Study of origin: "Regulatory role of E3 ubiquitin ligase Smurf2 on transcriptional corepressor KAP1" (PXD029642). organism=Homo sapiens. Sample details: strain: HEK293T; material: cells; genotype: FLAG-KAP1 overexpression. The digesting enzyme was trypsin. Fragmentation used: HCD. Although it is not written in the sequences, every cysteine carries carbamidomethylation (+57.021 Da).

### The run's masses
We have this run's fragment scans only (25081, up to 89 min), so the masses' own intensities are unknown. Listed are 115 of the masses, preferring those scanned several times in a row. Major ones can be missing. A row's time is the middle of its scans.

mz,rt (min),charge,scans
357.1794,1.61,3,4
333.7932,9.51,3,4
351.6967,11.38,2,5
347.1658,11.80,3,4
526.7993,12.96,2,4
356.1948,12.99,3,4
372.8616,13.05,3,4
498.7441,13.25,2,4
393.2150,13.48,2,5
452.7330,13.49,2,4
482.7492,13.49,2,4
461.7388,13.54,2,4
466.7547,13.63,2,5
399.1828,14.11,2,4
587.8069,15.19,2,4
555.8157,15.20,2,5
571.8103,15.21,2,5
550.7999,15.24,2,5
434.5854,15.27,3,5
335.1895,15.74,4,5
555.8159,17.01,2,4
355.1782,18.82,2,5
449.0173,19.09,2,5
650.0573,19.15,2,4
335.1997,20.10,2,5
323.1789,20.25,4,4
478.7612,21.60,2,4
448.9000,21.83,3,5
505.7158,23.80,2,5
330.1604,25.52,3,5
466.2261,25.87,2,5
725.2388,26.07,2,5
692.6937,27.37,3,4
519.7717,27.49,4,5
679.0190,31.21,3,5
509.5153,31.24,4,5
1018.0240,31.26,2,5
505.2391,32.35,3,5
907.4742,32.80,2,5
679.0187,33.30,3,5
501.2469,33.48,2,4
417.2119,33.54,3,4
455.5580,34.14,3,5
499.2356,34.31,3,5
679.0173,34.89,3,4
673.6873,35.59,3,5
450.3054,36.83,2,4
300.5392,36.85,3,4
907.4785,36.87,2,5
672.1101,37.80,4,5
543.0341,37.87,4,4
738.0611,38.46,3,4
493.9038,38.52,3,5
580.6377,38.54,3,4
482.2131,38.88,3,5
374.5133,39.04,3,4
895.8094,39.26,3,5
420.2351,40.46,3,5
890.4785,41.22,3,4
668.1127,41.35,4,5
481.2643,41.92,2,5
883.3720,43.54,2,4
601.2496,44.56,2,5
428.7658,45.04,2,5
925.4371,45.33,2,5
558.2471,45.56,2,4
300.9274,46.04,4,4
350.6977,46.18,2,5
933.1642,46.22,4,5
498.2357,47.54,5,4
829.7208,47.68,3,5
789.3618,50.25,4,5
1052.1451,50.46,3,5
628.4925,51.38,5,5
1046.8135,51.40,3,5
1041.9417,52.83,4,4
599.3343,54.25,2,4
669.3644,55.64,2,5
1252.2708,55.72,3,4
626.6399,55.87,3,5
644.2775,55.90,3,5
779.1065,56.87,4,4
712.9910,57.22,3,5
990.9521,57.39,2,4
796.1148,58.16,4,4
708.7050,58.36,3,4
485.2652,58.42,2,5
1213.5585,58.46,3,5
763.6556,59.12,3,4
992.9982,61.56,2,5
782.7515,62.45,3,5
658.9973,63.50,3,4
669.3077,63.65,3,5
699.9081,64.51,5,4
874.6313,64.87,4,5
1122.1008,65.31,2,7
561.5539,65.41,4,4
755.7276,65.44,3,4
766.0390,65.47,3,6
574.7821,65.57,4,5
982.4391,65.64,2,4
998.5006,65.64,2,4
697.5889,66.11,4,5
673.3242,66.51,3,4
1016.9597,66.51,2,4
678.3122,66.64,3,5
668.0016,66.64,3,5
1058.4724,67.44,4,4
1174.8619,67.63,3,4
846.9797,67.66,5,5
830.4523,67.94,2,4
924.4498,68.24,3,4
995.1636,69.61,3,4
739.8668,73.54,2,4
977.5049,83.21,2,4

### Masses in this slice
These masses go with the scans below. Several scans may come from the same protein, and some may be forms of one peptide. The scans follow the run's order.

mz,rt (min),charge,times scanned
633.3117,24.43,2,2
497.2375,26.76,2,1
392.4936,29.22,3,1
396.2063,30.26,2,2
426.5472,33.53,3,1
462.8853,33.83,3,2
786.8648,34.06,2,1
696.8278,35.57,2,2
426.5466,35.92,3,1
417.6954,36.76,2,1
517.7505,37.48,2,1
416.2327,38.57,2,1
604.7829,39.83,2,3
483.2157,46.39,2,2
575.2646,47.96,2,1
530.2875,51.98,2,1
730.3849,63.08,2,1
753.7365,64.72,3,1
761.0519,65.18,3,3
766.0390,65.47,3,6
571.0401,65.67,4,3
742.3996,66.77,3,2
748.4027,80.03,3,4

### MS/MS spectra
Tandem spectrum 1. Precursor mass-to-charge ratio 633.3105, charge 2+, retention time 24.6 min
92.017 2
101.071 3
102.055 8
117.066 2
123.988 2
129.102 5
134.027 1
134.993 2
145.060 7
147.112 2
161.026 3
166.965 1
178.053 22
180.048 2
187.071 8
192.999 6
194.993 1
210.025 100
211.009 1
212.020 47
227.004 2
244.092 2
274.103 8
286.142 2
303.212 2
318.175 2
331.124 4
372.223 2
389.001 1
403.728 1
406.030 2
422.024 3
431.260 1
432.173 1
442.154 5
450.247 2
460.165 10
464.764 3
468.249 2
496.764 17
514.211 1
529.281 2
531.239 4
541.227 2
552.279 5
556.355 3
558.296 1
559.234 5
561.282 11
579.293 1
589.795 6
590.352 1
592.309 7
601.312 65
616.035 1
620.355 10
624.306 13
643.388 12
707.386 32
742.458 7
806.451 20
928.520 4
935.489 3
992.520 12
Rank 1: SGEGEVSGLM(+15.99)RK (99%)
Source protein: Transcription intermediary factor 1-beta (TRIM28, Q13263)
Fragment matches:
601.31: precursor-CH4SO^2+
707.39: y6
806.45: y7
496.76: y9^2+
624.31: precursor-H2O^2+
643.39: y6-CH4SO
992.52: y9
561.28: y10^2+
460.17: b5
620.36: y5
274.10: b3
102.06: imm(E)
145.06: b2
742.46: y7-CH4SO
589.80: y11^2+
442.15: b5-H2O
559.23: b6
129.10: y1-H2O
552.28: y10-H2O^2+
331.12: b4
928.52: y9-CH4SO
531.24: a6
464.76: y9-CH4SO^2+
935.49: y8
556.36: y5-CH4SO
541.23: b6-H2O
147.11: y1
468.25: y8^2+
450.25: y3
529.28: y10-CH4SO^2+
303.21: y2
117.07: a2
244.09: GEG internal
432.17: a5
403.73: y7^2+

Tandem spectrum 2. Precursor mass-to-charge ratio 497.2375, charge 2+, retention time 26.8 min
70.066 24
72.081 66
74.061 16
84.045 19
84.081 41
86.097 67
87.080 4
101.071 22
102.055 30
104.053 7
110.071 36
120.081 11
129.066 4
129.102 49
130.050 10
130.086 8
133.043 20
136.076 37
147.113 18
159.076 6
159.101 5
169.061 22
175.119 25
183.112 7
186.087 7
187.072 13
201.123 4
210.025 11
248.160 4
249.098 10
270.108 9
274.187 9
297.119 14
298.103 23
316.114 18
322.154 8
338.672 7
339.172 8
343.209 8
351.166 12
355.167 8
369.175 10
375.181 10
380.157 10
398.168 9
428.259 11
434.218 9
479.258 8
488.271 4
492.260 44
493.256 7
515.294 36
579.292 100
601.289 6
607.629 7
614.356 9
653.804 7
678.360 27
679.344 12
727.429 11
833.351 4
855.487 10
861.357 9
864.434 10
Rank 1: EGEVSGLM(+15.99)R (99%)
Source protein: Transcription intermediary factor 1-beta (TRIM28, Q13263)
Fragment matches:
579.29: y5
86.10: imm(L/I)
72.08: imm(V)
492.26: y4
515.29: y5-CH4SO
102.06: a1
678.36: y6
175.12: y1
298.10: b3-H2O
169.06: b2-H2O
84.05: imm(E-H2O)
316.11: b3
187.07: b2
428.26: y4-CH4SO
322.15: y2
104.05: imm(M)
159.08: a2

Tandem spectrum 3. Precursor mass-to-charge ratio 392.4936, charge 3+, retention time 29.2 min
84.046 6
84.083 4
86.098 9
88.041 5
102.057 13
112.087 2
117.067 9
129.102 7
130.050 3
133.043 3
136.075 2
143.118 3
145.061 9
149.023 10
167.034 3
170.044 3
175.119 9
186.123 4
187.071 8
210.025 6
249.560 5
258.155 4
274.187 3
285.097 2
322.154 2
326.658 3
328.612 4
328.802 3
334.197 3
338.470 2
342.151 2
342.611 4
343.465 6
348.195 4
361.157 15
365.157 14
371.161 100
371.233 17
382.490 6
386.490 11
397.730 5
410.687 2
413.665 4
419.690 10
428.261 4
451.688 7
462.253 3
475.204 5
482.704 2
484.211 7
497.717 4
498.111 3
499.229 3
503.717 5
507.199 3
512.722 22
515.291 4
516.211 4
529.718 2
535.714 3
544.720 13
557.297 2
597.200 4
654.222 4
Rank 1: SGEGEVSGLM(+15.99)R + a calcium ion in place of two protons (+37.947 Da) (site open) (45%)
Source protein: Transcription intermediary factor 1-beta (TRIM28, Q13263), if the peptide is right
Fragment matches:
371.16: precursor-CH4SO^3+
512.72: y10-CH4SO^2+
544.72: y10^2+
386.49: precursor-H2O^3+
419.69: y8-CH4SO^2+
145.06: b2
175.12: y1
86.10: imm(L/I)
117.07: a2
451.69: y8^2+
484.21: y9-CH4SO^2+
516.21: y9^2+
258.16: y2-CH4SO
515.29: y5-CH4SO
428.26: y4-CH4SO
535.71: y10-H2O^2+
498.11: b5
112.09: imm(R-NH3)
322.15: y2

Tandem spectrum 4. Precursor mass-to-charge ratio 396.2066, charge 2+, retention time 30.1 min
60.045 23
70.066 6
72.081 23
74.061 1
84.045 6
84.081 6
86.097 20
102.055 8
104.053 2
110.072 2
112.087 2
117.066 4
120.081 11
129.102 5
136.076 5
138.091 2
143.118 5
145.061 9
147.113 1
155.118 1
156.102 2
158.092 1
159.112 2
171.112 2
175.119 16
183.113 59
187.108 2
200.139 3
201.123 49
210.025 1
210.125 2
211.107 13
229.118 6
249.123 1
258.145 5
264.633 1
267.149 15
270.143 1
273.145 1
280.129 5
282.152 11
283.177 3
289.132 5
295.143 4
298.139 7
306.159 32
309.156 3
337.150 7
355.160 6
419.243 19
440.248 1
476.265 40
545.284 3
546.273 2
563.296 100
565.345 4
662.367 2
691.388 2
Rank 1: EVSGLMR (99%)
Source protein: Transcription intermediary factor 1-beta (TRIM28, Q13263)
Fragment matches:
563.30: y5
201.12: a2
476.27: y4
306.16: y2
72.08: imm(V)
60.05: imm(S)
86.10: imm(L/I)
419.24: y3
175.12: y1
211.11: b2-H2O
282.15: y5^2+
145.06: SG internal
102.06: a1
298.14: b3-H2O
229.12: b2
84.05: imm(E-H2O)
355.16: b4-H2O
289.13: y2-NH3
143.12: GL-CO internal
258.15: SGL internal
117.07: SG-CO internal
545.28: y5-H2O
112.09: imm(R-NH3)
662.37: y6
104.05: imm(M)
187.11: VS internal
546.27: y5-NH3
159.11: VS-CO internal
171.11: GL internal
158.09: y1-NH3
273.15: y5-H2O^2+

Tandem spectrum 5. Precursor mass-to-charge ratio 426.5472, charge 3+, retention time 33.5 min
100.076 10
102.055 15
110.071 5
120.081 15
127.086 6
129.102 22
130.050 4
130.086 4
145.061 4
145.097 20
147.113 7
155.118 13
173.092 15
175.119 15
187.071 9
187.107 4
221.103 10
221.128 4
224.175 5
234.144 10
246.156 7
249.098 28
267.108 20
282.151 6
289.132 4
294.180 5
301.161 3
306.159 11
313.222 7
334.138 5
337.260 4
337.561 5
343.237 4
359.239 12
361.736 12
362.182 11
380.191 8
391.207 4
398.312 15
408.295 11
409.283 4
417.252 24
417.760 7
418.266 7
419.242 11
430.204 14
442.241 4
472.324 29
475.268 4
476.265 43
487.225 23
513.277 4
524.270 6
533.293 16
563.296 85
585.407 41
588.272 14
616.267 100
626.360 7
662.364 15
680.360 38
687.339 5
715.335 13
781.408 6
Relative to scan 4, the neutral mass is about 486.22 Da heavier. Shared peaks include scan 4's y1, y2, y3, y4, y5, y5^2+ and y6. Moved by the same mass: that scan's b2 to 715.34 (b7 here).
Rank 1: RSGEGEVSGLMR (99%)
Source protein: Transcription intermediary factor 1-beta (TRIM28, Q13263)
Fragment matches:
616.27: b6
563.30: y5
476.27: y4
487.23: b5
175.12: y1
102.06: imm(E)
662.36: y6
588.27: a6
430.20: b4
715.34: b7
419.24: y3
306.16: y2
282.15: y5^2+
687.34: a7
289.13: y2-NH3
301.16: b3

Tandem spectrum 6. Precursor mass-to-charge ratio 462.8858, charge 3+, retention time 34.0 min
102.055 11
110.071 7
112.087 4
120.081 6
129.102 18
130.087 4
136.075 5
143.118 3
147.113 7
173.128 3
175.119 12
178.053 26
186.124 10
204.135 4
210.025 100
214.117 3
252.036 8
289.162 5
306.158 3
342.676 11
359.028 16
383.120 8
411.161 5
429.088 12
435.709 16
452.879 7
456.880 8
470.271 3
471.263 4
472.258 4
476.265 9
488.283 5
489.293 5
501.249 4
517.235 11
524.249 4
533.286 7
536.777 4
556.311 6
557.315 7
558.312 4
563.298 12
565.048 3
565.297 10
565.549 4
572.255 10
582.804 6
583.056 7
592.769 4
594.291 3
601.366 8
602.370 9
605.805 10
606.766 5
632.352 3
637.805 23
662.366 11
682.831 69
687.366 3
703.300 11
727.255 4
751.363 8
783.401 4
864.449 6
Against scan 5, the neutral mass is about 109.02 Da heavier. The peaks in common include that scan's y1, y2, y4, y5 and y6.
Rank 1: SRSGEGEVSGLMR with a sodium ion in place of a proton (+21.982 Da); the site is not settled (90%)
Source protein: Transcription intermediary factor 1-beta (TRIM28, Q13263)
Fragment matches:
435.71: y8^2+
563.30: y5
175.12: y1
102.06: imm(E)
517.24: b5
662.37: y6
572.26: y11^2+
476.27: y4
456.88: precursor-H2O^3+
606.77: b12^2+
112.09: imm(R-NH3)
306.16: y2

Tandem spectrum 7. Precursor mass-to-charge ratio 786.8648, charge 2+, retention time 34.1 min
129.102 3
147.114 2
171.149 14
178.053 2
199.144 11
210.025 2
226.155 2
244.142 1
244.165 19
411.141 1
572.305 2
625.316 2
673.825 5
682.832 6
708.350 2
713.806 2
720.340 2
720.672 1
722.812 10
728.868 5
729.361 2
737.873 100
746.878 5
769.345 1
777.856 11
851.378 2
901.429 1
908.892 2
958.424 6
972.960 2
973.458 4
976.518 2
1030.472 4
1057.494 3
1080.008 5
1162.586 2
Rank 1: S(+79.97)RSGEGEVSGLMRK (25%); else SRS(+79.97)GEGEVSGLMRK (10%)
Source protein: Transcription intermediary factor 1-beta (TRIM28, Q13263), if the peptide is right
Fragment matches, assuming the first:
737.87: precursor-H3PO4^2+
777.86: precursor-H2O^2+
129.10: y1-H2O
713.81: b13^2+
1162.59: y11
625.32: y12^2+
147.11: y1
976.52: y9
244.14: RS internal
411.14: b3

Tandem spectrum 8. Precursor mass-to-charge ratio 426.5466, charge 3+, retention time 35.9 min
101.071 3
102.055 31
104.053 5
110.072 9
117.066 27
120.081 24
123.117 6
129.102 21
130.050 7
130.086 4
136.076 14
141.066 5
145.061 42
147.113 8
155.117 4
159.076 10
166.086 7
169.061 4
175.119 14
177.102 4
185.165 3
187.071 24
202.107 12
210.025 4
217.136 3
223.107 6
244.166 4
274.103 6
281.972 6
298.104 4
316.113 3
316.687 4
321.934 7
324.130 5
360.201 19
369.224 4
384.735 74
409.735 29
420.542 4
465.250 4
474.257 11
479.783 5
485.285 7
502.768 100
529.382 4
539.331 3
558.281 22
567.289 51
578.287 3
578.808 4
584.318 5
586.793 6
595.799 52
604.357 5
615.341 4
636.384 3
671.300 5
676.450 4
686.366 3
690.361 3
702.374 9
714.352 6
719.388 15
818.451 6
Compared with scan 1, the neutral mass is about 12.01 Da heavier. Recurring here: scan 1's b2, b3 and y1. Moved by the same mass, divided by the ion's charge: scan 1's y6 to 719.39, y7 to 818.45, y7^2+ to 409.74, y8^2+ to 474.26, y9^2+ to 502.77.
Rank 1: SGEGEVS(+27.99)GLMRK (85%)
Source protein: Transcription intermediary factor 1-beta (TRIM28, Q13263)
Fragment matches:
502.77: y9^2+
595.80: y11^2+
567.29: y10^2+
145.06: b2
102.06: imm(E)
409.74: y7^2+
117.07: a2
187.07: GE internal
558.28: y10-H2O^2+
129.10: y1-H2O
360.20: y6^2+
719.39: y6
474.26: y8^2+
159.08: GE-CO internal
702.37: y6-NH3
147.11: y1
274.10: b3
818.45: y7
586.79: y11-H2O^2+
104.05: imm(M)
604.36: y5
465.25: y8-H2O^2+
130.09: y1-NH3
420.54: precursor-H2O^3+
169.06: GE-H2O internal
298.10: EGE-H2O internal
316.11: EGE internal

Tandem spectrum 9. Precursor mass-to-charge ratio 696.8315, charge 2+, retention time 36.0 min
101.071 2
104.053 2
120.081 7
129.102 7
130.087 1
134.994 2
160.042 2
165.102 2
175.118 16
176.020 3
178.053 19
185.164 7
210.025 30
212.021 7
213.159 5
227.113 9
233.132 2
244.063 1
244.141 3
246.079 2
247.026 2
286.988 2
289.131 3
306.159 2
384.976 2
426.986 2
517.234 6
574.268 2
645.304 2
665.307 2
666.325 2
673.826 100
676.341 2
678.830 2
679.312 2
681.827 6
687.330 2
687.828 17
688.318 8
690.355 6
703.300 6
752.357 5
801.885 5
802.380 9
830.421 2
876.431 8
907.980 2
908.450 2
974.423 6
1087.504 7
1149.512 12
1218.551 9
Compared with scan 6, the neutral mass is about 6.01 Da heavier. Shared peaks include that scan's b5, y1 and y2.
Rank 1: SRSGEGEVS(+27.99)GLMR (85%)
Source protein: Transcription intermediary factor 1-beta (TRIM28, Q13263)
Fragment matches:
687.83: precursor-H2O^2+
175.12: y1
1149.51: y11
802.38: b8
227.11: b2-NH3
1218.55: b12
688.32: precursor-NH3^2+
876.43: y8
1087.50: b11
517.23: b5
690.36: y6
703.30: b7
974.42: b10
289.13: y2-NH3
244.14: b2
104.05: imm(M)
574.27: b6
306.16: y2

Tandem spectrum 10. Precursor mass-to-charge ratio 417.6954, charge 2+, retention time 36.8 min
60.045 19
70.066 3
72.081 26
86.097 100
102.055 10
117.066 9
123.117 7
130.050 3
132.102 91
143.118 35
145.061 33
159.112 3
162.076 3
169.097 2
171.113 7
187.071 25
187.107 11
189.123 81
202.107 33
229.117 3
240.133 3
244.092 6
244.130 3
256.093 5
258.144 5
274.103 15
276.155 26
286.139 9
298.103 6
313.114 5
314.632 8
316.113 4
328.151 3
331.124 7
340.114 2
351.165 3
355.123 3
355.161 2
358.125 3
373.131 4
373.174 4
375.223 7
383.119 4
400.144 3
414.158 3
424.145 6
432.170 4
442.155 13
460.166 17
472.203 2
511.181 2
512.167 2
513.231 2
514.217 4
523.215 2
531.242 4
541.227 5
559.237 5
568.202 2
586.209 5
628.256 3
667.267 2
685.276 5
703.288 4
Compared with scan 1, this peptide measures about 431.23 Da lighter. Shared peaks include scan 1's b2, b3, b4, b5 and b6. Moved by the same mass: scan 1's y5 to 189.12 (y2 here), y6 to 276.16 (y3 here), y7 to 375.22 (y4 here).
Rank 1: SGEGEVSGL (99%)
Source protein: Transcription intermediary factor 1-beta (TRIM28, Q13263)
Fragment matches:
86.10: imm(L/I)
132.10: y1
189.12: y2
145.06: b2
72.08: imm(V)
276.16: y3
187.07: GE internal
60.05: a1
460.17: b5
274.10: b3
442.16: b5-H2O
187.11: VS internal
102.06: imm(E)
286.14: GEV internal
117.07: a2
331.12: b4
375.22: y4
171.11: y2-H2O
244.09: GEG internal
298.10: EGE-H2O internal
559.24: b6
541.23: b6-H2O
685.28: b8-H2O
258.14: y3-H2O
256.09: b3-H2O
313.11: b4-H2O
316.11: EGE internal
432.17: a5
373.17: GEVS internal
703.29: b8
531.24: a6
159.11: VS-CO internal
628.26: b7-H2O
244.13: VSG internal
229.12: EV internal
169.10: VS-H2O internal

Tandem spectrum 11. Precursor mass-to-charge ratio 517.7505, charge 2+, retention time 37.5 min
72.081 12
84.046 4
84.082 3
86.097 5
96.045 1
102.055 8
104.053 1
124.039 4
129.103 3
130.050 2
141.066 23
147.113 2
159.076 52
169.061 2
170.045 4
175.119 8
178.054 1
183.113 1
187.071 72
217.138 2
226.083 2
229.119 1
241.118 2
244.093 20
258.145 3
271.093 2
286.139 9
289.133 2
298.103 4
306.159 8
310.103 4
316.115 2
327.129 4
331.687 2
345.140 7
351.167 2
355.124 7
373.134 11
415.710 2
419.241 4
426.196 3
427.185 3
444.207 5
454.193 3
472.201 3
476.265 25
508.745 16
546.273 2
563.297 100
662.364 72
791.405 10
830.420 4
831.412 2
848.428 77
Against scan 4, this peptide measures about 243.09 Da heavier. The peaks in common include that scan's y1, y2, y3, y4, y5 and y6. Moved by the same mass: that scan's b2 to 472.20 (b5 here).
Rank 1: GEGEVSGLMR (99%)
Source protein: Transcription intermediary factor 1-beta (TRIM28, Q13263)
Fragment matches:
563.30: y5
848.43: y8
662.36: y6
187.07: b2
159.08: a2
476.27: y4
244.09: b3
508.75: precursor-H2O^2+
72.08: imm(V)
373.13: b4
791.41: y7
286.14: GEV internal
102.06: imm(E)
175.12: y1
306.16: y2
355.12: b4-H2O
345.14: a4
86.10: imm(L/I)
444.21: a5
298.10: EGE-H2O internal
419.24: y3
830.42: y8-H2O
84.05: imm(E-H2O)
258.15: SGL internal
472.20: b5
454.19: b5-H2O
289.13: y2-NH3
169.06: b2-H2O
316.12: EGE internal
331.69: y6^2+
546.27: y5-NH3
415.71: y8-H2O^2+
226.08: b3-H2O
104.05: imm(M)
229.12: EV internal

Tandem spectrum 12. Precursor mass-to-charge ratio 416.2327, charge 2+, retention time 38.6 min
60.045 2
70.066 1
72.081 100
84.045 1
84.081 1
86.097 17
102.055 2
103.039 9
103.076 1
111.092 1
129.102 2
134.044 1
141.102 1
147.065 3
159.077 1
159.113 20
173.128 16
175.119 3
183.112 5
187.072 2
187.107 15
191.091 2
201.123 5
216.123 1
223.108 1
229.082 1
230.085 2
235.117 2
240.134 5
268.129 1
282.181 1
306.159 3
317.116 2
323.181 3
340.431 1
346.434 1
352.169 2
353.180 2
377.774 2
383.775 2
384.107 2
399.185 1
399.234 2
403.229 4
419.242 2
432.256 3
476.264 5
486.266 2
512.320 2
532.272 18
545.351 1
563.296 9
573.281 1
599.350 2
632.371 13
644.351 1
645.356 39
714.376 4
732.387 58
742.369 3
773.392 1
Rank 1: VSLERLD (98%)
Source protein: Transcription intermediary factor 1-beta (TRIM28, Q13263)
Fragment matches:
72.08: imm(V)
732.39: y6
645.36: y5
159.11: a2
532.27: y4
86.10: imm(L/I)
173.13: SL-CO internal
187.11: b2
201.12: SL internal
183.11: SL-H2O internal
403.23: y3
714.38: y6-H2O
323.18: y5^2+
60.05: imm(S)
102.06: imm(E)
399.23: LER internal
512.32: LERL internal
486.27: SLER internal
282.18: b3-H2O
134.04: y1
84.05: imm(E-H2O)

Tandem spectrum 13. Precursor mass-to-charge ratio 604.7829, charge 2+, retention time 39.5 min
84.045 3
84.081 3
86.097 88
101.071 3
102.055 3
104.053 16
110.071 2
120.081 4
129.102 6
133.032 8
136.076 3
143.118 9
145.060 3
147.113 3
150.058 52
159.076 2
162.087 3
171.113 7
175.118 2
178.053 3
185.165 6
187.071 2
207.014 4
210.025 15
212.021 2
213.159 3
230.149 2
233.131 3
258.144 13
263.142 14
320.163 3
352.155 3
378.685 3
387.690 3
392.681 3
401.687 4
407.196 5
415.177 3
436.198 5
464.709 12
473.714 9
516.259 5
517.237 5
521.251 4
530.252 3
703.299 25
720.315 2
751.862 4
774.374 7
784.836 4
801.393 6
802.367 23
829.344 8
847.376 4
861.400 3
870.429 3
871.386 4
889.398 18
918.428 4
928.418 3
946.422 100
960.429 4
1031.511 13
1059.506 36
Compared with scan 9, this peptide measures about 184.10 Da lighter. Shared peaks include that scan's b5, b7 and b8.
Rank 1: SRSGEGEVSGLM (99%)
Source protein: Transcription intermediary factor 1-beta (TRIM28, Q13263)
Fragment matches:
946.42: b10
86.10: imm(L/I)
150.06: y1
1059.51: b11
703.30: b7
802.37: b8
889.40: b9
104.05: imm(M)
263.14: y2
258.14: SGL internal
1031.51: a11
464.71: b10-H2O^2+
473.71: b10^2+
143.12: GL-CO internal
774.37: a8
171.11: GL internal
436.20: b9-H2O^2+
407.20: y4
517.24: b5
871.39: b9-H2O
918.43: a10
401.69: b8^2+
521.25: b11-H2O^2+
84.05: imm(E-H2O)
102.06: imm(E)
530.25: b11^2+
145.06: SG internal
320.16: y3
928.42: b10-H2O
392.68: b8-H2O^2+
861.40: a9
352.16: b7^2+
187.07: GE internal
159.08: GE-CO internal

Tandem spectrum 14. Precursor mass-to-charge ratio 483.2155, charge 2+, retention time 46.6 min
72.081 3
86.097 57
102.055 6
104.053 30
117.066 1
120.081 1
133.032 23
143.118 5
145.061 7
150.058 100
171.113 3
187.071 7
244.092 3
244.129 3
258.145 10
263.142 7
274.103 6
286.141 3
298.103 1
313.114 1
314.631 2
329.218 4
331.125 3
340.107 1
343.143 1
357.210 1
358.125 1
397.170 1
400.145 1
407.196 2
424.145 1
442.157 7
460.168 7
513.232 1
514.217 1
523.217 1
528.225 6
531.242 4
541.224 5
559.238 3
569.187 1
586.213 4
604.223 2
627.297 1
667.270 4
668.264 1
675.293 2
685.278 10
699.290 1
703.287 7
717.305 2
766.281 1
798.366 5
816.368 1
Against scan 10, this peptide measures about 131.04 Da heavier. The peaks in common include that scan's b2, b3, b4, b5, b6 and b8. Shifted by that mass: that scan's y1 to 263.14 (y2 here), y3 to 407.20 (y4 here).
Rank 1: SGEGEVSGLM (99%)
Source protein: Transcription intermediary factor 1-beta (TRIM28, Q13263)
Fragment matches:
150.06: y1
86.10: imm(L/I)
104.05: imm(M)
685.28: b8-H2O
258.15: SGL internal
442.16: b5-H2O
460.17: b5
187.07: GE internal
703.29: b8
145.06: b2
263.14: y2
274.10: b3
102.06: imm(E)
143.12: GL-CO internal
541.22: b6-H2O
798.37: b9-H2O
531.24: a6
559.24: b6
72.08: imm(V)
244.13: VSG internal
171.11: GL internal
286.14: GEV internal
331.13: b4
244.09: GEG internal
675.29: a8
407.20: y4
357.21: VSGL internal
117.07: a2
816.37: b9
313.11: b4-H2O

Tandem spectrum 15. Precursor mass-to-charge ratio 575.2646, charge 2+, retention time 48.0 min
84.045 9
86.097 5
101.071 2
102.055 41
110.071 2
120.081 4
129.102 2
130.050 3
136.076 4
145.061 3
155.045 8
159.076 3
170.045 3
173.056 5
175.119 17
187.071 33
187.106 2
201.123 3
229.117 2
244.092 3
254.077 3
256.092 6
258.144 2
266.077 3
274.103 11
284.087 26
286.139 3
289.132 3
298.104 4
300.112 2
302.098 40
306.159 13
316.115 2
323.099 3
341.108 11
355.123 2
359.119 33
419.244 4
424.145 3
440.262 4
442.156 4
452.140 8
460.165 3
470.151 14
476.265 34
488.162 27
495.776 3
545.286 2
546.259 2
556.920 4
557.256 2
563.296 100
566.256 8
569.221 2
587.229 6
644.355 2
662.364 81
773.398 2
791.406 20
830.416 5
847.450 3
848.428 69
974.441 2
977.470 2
Compared with scan 11, the neutral mass is about 115.03 Da heavier. Recurring here: scan 11's y1, y2, y3, y4, y5, y6, y7 and y8. Shifted by that mass: that scan's b2 to 302.10 (b3 here), b3 to 359.12 (b4 here), b4 to 488.16 (b5 here), b5 to 587.23 (b6 here).
Rank 1: (+27.99)-SGEGEVSGLMR (65%); else S(+27.99)GEGEVSGLMR (25%)
Source protein: Transcription intermediary factor 1-beta (TRIM28, Q13263)
Fragment matches, assuming the first:
563.30: y5
662.36: y6
848.43: y8
102.06: imm(E)
302.10: b3
476.27: y4
187.07: GE internal
359.12: b4
488.16: b5
284.09: b3-H2O
791.41: y7
175.12: y1
470.15: b5-H2O
306.16: y2
274.10: a3
341.11: b4-H2O
84.05: imm(E-H2O)
155.05: b2-H2O
566.26: precursor-H2O^2+
587.23: b6
173.06: b2
830.42: y8-H2O
86.10: imm(L/I)
419.24: y3
298.10: EGE-H2O internal
244.09: GEG internal
289.13: y2-NH3
460.17: a5
201.12: EV-CO internal
286.14: GEV internal
159.08: GE-CO internal
145.06: a2
569.22: b6-H2O
187.11: VS internal
258.14: SGL internal
316.12: EGE internal
545.29: y5-H2O
229.12: EV internal
773.40: y7-H2O
644.36: y6-H2O
977.47: y9

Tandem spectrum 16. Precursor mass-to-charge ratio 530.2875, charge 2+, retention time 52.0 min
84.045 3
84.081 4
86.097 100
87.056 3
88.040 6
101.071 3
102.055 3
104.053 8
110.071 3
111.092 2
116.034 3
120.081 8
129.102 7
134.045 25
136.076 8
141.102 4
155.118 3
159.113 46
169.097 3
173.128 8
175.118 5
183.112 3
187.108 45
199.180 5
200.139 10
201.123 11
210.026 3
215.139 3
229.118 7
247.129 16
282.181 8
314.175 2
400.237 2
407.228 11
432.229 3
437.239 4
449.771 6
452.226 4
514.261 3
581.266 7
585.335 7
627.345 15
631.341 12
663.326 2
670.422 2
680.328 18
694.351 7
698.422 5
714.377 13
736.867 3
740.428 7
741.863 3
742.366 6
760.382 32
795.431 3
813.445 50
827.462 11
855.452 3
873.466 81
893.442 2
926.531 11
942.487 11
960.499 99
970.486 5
Relative to scan 12, the neutral mass is about 228.11 Da heavier. Recurring here: that scan's b2 and y1. Moved by the same mass, divided by the ion's charge: that scan's y3 to 631.34 (y5 here), y4 to 760.38 (y6 here), y5 to 873.47 (y7 here), y5^2+ to 437.24 (y7^2+ here), y6 to 960.50 (y8 here).
Rank 1: VSLERLDLD (99%)
Source protein: Transcription intermediary factor 1-beta (TRIM28, Q13263)
Fragment matches:
86.10: imm(L/I)
960.50: y8
873.47: y7
813.45: b7
159.11: a2
187.11: b2
760.38: y6
134.05: y1
247.13: y2
631.34: y5
926.53: b8
942.49: y8-H2O
201.12: SL internal
407.23: b7^2+
173.13: SL-CO internal
282.18: b3-H2O
229.12: y2-H2O
585.34: b5
88.04: imm(D)
742.37: y6-H2O
698.42: b6
437.24: y7^2+
855.45: y7-H2O
102.06: imm(E)
84.05: imm(E-H2O)
795.43: b7-H2O
514.26: ERLD internal
116.03: y1-H2O
169.10: b2-H2O
183.11: SL-H2O internal
670.42: a6

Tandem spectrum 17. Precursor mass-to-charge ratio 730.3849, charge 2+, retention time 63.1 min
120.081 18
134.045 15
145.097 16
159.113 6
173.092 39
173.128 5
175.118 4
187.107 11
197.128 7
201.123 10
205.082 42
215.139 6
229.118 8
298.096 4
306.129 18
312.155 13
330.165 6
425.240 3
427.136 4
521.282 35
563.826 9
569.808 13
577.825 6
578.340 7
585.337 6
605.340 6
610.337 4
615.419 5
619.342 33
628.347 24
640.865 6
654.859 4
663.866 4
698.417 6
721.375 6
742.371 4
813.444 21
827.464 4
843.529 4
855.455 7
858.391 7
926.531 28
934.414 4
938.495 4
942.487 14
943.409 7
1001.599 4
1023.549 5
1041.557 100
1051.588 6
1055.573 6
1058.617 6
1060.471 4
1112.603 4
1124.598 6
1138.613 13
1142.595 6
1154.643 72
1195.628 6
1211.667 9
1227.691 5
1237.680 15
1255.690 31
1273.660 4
Compared with scan 16, this peptide measures about 400.19 Da heavier. The peaks in common include that scan's b2, b5, b6, b7, b8 and y1. Moved by the same mass: scan 16's y7 to 1273.66 (y11 here).
Rank 1: VSLERLDLDLTAD (99%)
Source protein: Transcription intermediary factor 1-beta (TRIM28, Q13263)
Fragment matches:
1041.56: b9
1154.64: b10
205.08: y2
173.09: TA internal
521.28: b9^2+
619.34: b11-H2O^2+
1255.69: b11
926.53: b8
628.35: b11^2+
813.44: b7
306.13: y3
145.10: TA-CO internal
1237.68: b11-H2O
134.05: y1
312.16: SLE-H2O internal
187.11: b2
201.12: SL internal
229.12: LD internal
197.13: LT-H2O internal
159.11: a2
215.14: LT internal
330.17: SLE internal
585.34: b5
577.83: b10^2+
698.42: b6
721.38: precursor-H2O^2+
1227.69: a11
173.13: SL-CO internal
1023.55: b9-H2O
654.86: b12-H2O^2+
663.87: b12^2+
1273.66: y11

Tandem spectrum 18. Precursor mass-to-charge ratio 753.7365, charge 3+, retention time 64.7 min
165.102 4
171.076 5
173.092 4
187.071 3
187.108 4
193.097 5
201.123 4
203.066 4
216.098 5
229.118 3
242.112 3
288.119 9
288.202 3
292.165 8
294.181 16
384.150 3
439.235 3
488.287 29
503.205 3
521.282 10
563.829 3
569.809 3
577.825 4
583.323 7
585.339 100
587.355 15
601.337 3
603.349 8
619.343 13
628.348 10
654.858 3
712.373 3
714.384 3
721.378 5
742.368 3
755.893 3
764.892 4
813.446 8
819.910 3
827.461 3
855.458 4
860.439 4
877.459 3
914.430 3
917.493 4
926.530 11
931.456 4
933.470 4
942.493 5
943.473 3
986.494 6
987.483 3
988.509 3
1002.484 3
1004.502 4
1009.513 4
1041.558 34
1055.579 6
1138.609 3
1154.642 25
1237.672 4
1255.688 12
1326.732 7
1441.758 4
Against scan 17, the neutral mass is about 799.43 Da heavier. Shared peaks include scan 17's b7, b8, b9, b9^2+, b10, b10^2+, b11 and b11^2+. Moved by the same mass: scan 17's y1 to 933.47 (y8 here), y2 to 1004.50 (y9 here).
Rank 1: VSLERLDLDLTADSQPP(+15.99)VFK (55%); else VSLERLDLDLTADSQP(+15.99)PVFK (20%)
Source protein: Transcription intermediary factor 1-beta (TRIM28, Q13263), if the peptide is right
Fragment matches, assuming the first:
585.34: b5
1041.56: b9
488.29: y4-H2O
1154.64: b10
294.18: y2
619.34: b11-H2O^2+
1255.69: b11
926.53: b8
521.28: b9^2+
628.35: b11^2+
288.12: TAD internal
603.35: y5
813.45: b7
1326.73: b12
986.49: y9-H2O
721.38: b13^2+
216.10: SQ internal
201.12: SL internal
764.89: b14^2+
933.47: y8
1441.76: b13
173.09: TA internal
187.11: b2
203.07: DS internal
1237.67: b11-H2O
1004.50: y9
577.83: b10^2+
712.37: b13-H2O^2+
987.48: y9-NH3
229.12: LD internal
187.07: AD internal
877.46: b16^2+
714.38: y6-NH3
654.86: b12-H2O^2+
755.89: b14-H2O^2+

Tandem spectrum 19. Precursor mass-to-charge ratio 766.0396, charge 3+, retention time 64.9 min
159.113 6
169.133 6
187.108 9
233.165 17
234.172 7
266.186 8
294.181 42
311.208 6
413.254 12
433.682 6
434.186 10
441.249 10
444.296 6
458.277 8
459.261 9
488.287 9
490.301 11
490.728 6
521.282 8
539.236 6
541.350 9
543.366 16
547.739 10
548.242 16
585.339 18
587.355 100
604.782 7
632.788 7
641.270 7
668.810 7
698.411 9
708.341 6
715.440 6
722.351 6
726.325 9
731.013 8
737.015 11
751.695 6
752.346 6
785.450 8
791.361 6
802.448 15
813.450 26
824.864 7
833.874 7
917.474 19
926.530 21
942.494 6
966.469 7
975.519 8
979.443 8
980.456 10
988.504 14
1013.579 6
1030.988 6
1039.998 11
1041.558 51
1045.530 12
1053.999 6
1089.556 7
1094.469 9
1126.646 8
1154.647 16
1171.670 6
Against scan 17, this peptide measures about 836.34 Da heavier. Shared peaks include scan 17's b2, b5 and b6.
Rank 1: VSLERLDLDLTADSQPPVFK + an iron(III) ion in place of three protons (+52.911 Da) (site open) (90%)
Source protein: Transcription intermediary factor 1-beta (TRIM28, Q13263)
Fragment matches:
587.36: y5
294.18: y2
917.47: y8
585.34: b5
802.45: y7
988.50: y9
490.30: y4
547.74: b9^2+
441.25: PPVF internal
1094.47: b9
187.11: b2
698.41: b6
979.44: b8
1089.56: y10
159.11: a2
433.68: b7^2+
791.36: b14^2+

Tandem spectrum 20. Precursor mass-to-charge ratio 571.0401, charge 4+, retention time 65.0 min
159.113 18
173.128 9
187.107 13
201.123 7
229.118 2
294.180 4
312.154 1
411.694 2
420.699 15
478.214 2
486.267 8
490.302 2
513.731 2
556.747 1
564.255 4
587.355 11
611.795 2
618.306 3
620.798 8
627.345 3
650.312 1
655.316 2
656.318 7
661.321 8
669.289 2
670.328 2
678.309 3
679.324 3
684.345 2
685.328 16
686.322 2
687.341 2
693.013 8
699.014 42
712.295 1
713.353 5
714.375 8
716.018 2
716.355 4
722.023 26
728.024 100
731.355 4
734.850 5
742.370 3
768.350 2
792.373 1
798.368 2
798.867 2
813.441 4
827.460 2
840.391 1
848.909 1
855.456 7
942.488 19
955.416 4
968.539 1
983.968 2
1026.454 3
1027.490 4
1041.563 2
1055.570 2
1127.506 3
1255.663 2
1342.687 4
Against scan 19, this peptide measures about 14.97 Da lighter. Shared peaks include that scan's b2, y2, y4 and y5.
Rank 1: VSLERLDLDLTADSQPPVFK and a calcium ion in place of two protons (+37.947 Da), position not fixed by the fragments (90%)
Source protein: Transcription intermediary factor 1-beta (TRIM28, Q13263)
Fragment matches:
728.02: y19^3+
699.01: y18^3+
159.11: a2
187.11: b2
587.36: y5
173.13: SL-CO internal
620.80: y11^2+
486.27: SLER internal
661.32: y17^3+
201.12: SL internal
734.85: y13^2+
731.36: b13-H2O^2+
294.18: y2
813.44: b7
955.42: y8
564.26: y10^2+
1026.45: y9
618.31: y16^3+
678.31: y12^2+
1127.51: y10
513.73: y9^2+
229.12: LD internal
611.80: y11-H2O^2+
490.30: y4
478.21: y8^2+
1041.56: b9
848.91: y15^2+
792.37: y14^2+
840.39: y15-NH3^2+

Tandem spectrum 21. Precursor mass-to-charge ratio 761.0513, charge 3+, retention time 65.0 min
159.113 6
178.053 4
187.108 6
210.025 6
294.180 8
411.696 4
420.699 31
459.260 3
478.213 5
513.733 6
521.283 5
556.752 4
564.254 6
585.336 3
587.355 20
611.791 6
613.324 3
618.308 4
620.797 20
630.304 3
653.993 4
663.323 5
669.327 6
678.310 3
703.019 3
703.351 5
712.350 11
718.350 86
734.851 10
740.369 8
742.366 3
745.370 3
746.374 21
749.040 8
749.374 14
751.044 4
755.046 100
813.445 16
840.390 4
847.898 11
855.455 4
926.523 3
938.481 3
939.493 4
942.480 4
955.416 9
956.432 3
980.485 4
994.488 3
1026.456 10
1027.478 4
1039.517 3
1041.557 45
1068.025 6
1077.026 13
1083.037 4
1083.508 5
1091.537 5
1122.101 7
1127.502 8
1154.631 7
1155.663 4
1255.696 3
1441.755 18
The same neutral mass and time as scan 20, whose y9, y9^2+, y10, y10^2+, y11^2+, y12^2+, y13^2+ and y16^3+ recur. So this is probably the same peptide, though this scan can't settle it alone.
Rank 1: no reliable match

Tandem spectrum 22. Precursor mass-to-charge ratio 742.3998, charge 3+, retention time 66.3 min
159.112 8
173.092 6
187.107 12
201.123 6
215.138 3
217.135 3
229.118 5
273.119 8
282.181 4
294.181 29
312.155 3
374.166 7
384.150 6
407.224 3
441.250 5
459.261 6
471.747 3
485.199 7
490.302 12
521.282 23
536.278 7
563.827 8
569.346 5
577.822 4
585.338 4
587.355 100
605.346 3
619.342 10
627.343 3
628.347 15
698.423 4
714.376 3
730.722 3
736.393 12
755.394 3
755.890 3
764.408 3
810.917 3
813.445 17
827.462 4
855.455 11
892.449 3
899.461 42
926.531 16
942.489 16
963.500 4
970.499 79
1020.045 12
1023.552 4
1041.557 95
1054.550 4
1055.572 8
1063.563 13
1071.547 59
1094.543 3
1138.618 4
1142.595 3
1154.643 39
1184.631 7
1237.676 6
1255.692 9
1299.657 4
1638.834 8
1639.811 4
Compared with scan 20, this peptide measures about 55.95 Da lighter. The peaks in common include scan 20's b2, b7, b9, y2, y4 and y5. Moved by the same mass, divided by the ion's charge: that scan's y8 to 899.46, y9 to 970.50, y10 to 1071.55, y10^2+ to 536.28.
Rank 1: VSLERLDLDLTAD(-18.01)SQPPVFK (60%); else VSLERLDLDLTADS(-18.01)QPPVFK (30%)
Source protein: Transcription intermediary factor 1-beta (TRIM28, Q13263)
Fragment matches, assuming the first:
587.36: y5
1041.56: b9
970.50: y9
1071.55: y10
899.46: y8
1154.64: b10
294.18: y2
521.28: b9^2+
813.45: b7
926.53: b8
628.35: b11^2+
1063.56: y19^2+
736.39: precursor-H2O^3+
187.11: b2
1020.05: y18^2+
490.30: y4
619.34: b11-H2O^2+
1255.69: b11
159.11: a2
1638.83: b15
1184.63: y11
536.28: y10^2+
384.15: AD(-18.01)SQ internal
201.12: SL internal
173.09: TA internal
1237.68: b11-H2O
441.25: PPVF internal
229.12: LD internal
1023.55: b9-H2O
577.82: b10^2+
963.50: y17^2+
1054.55: y19-H2O^2+
698.42: b6
585.34: b5
1299.66: y12
282.18: b3-H2O
810.92: b15-H2O^2+
215.14: LT internal
755.89: b14^2+
407.22: b7^2+

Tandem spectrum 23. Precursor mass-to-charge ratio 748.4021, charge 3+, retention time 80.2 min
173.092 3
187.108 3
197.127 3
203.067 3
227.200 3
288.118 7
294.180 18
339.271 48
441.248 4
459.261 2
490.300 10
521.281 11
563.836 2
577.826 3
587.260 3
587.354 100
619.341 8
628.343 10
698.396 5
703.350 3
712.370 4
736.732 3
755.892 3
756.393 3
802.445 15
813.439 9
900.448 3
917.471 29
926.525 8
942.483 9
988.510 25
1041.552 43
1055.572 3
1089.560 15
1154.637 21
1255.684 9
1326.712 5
Relative to scan 20, this peptide measures about 37.95 Da lighter. The peaks in common include scan 20's b2, b7, b9, y2, y4 and y5. Shifted by that mass: that scan's y8 to 917.47, y9 to 988.51, y10 to 1089.56.
Rank 1: VSLERLDLDLTADSQPPVFK (99%)
Source protein: Transcription intermediary factor 1-beta (TRIM28, Q13263)
Fragment matches:
587.35: y5
1041.55: b9
917.47: y8
988.51: y9
1154.64: b10
294.18: y2
802.45: y7
1089.56: y10
521.28: b9^2+
628.34: b11^2+
490.30: y4
813.44: b7
1255.68: b11
926.53: b8
619.34: b11-H2O^2+
288.12: TAD internal
1326.71: b12
441.25: PPVF internal
712.37: b13-H2O^2+
173.09: TA internal
900.45: y8-NH3
756.39: b14-H2O^2+ iso1
577.83: b10^2+
203.07: DS internal
187.11: b2
197.13: y3^2+
755.89: b14-H2O^2+

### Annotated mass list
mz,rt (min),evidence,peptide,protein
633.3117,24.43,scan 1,SGEGEVSGLM(+15.99)RK,TRIM28
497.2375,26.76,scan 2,EGEVSGLM(+15.99)R,TRIM28
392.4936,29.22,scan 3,SGEGEVSGLM(+15.99)R with a calcium ion in place of two protons (+37.947 Da); the site is not settled (only a guess),"TRIM28, if the peptide is right"
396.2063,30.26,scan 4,EVSGLMR,TRIM28
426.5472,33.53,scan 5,RSGEGEVSGLMR,TRIM28
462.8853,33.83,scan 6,"SRSGEGEVSGLMR plus a sodium ion in place of a proton (+21.982 Da), site not determined",TRIM28
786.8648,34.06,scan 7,S(+79.97)RSGEGEVSGLMRK (only a guess),"TRIM28, if the peptide is right"
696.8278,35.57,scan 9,SRSGEGEVS(+27.99)GLMR,TRIM28
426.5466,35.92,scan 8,SGEGEVS(+27.99)GLMRK,TRIM28
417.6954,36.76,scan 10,SGEGEVSGL,TRIM28
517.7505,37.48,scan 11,GEGEVSGLMR,TRIM28
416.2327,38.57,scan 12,VSLERLD,TRIM28
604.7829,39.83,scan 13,SRSGEGEVSGLM,TRIM28
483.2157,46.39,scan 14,SGEGEVSGLM,TRIM28
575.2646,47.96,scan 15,(+27.99)-SGEGEVSGLMR (site uncertain),TRIM28
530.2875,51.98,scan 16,VSLERLDLD,TRIM28
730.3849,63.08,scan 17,VSLERLDLDLTAD,TRIM28
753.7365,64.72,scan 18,VSLERLDLDLTADSQPP(+15.99)VFK (uncertain),"TRIM28, if the peptide is right"
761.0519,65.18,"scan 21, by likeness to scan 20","VSLERLDLDLTADSQPPVFK plus a calcium ion in place of two protons (+37.947 Da), site not determined",TRIM28
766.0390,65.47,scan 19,"VSLERLDLDLTADSQPPVFK, carrying an iron(III) ion in place of three protons (+52.911 Da) at an undetermined site",TRIM28
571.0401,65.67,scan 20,VSLERLDLDLTADSQPPVFK with a calcium ion in place of two protons (+37.947 Da); the site is not settled,TRIM28
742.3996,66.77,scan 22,VSLERLDLDLTAD(-18.01)SQPPVFK (site uncertain),TRIM28
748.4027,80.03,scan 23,VSLERLDLDLTADSQPPVFK,TRIM28

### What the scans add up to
- Scans 1, 2, 4, 5, 6, 8, 9, 10, 11, 12, 13, 14, 15, 16, 17, 19, 20, 22 and 23: 14 peptides of Transcription intermediary factor 1-beta (TRIM28, Q13263). These scans cover residues 471-484 and 488-507 of its 835 residues. Scans 3, 7 and 18 may belong here too.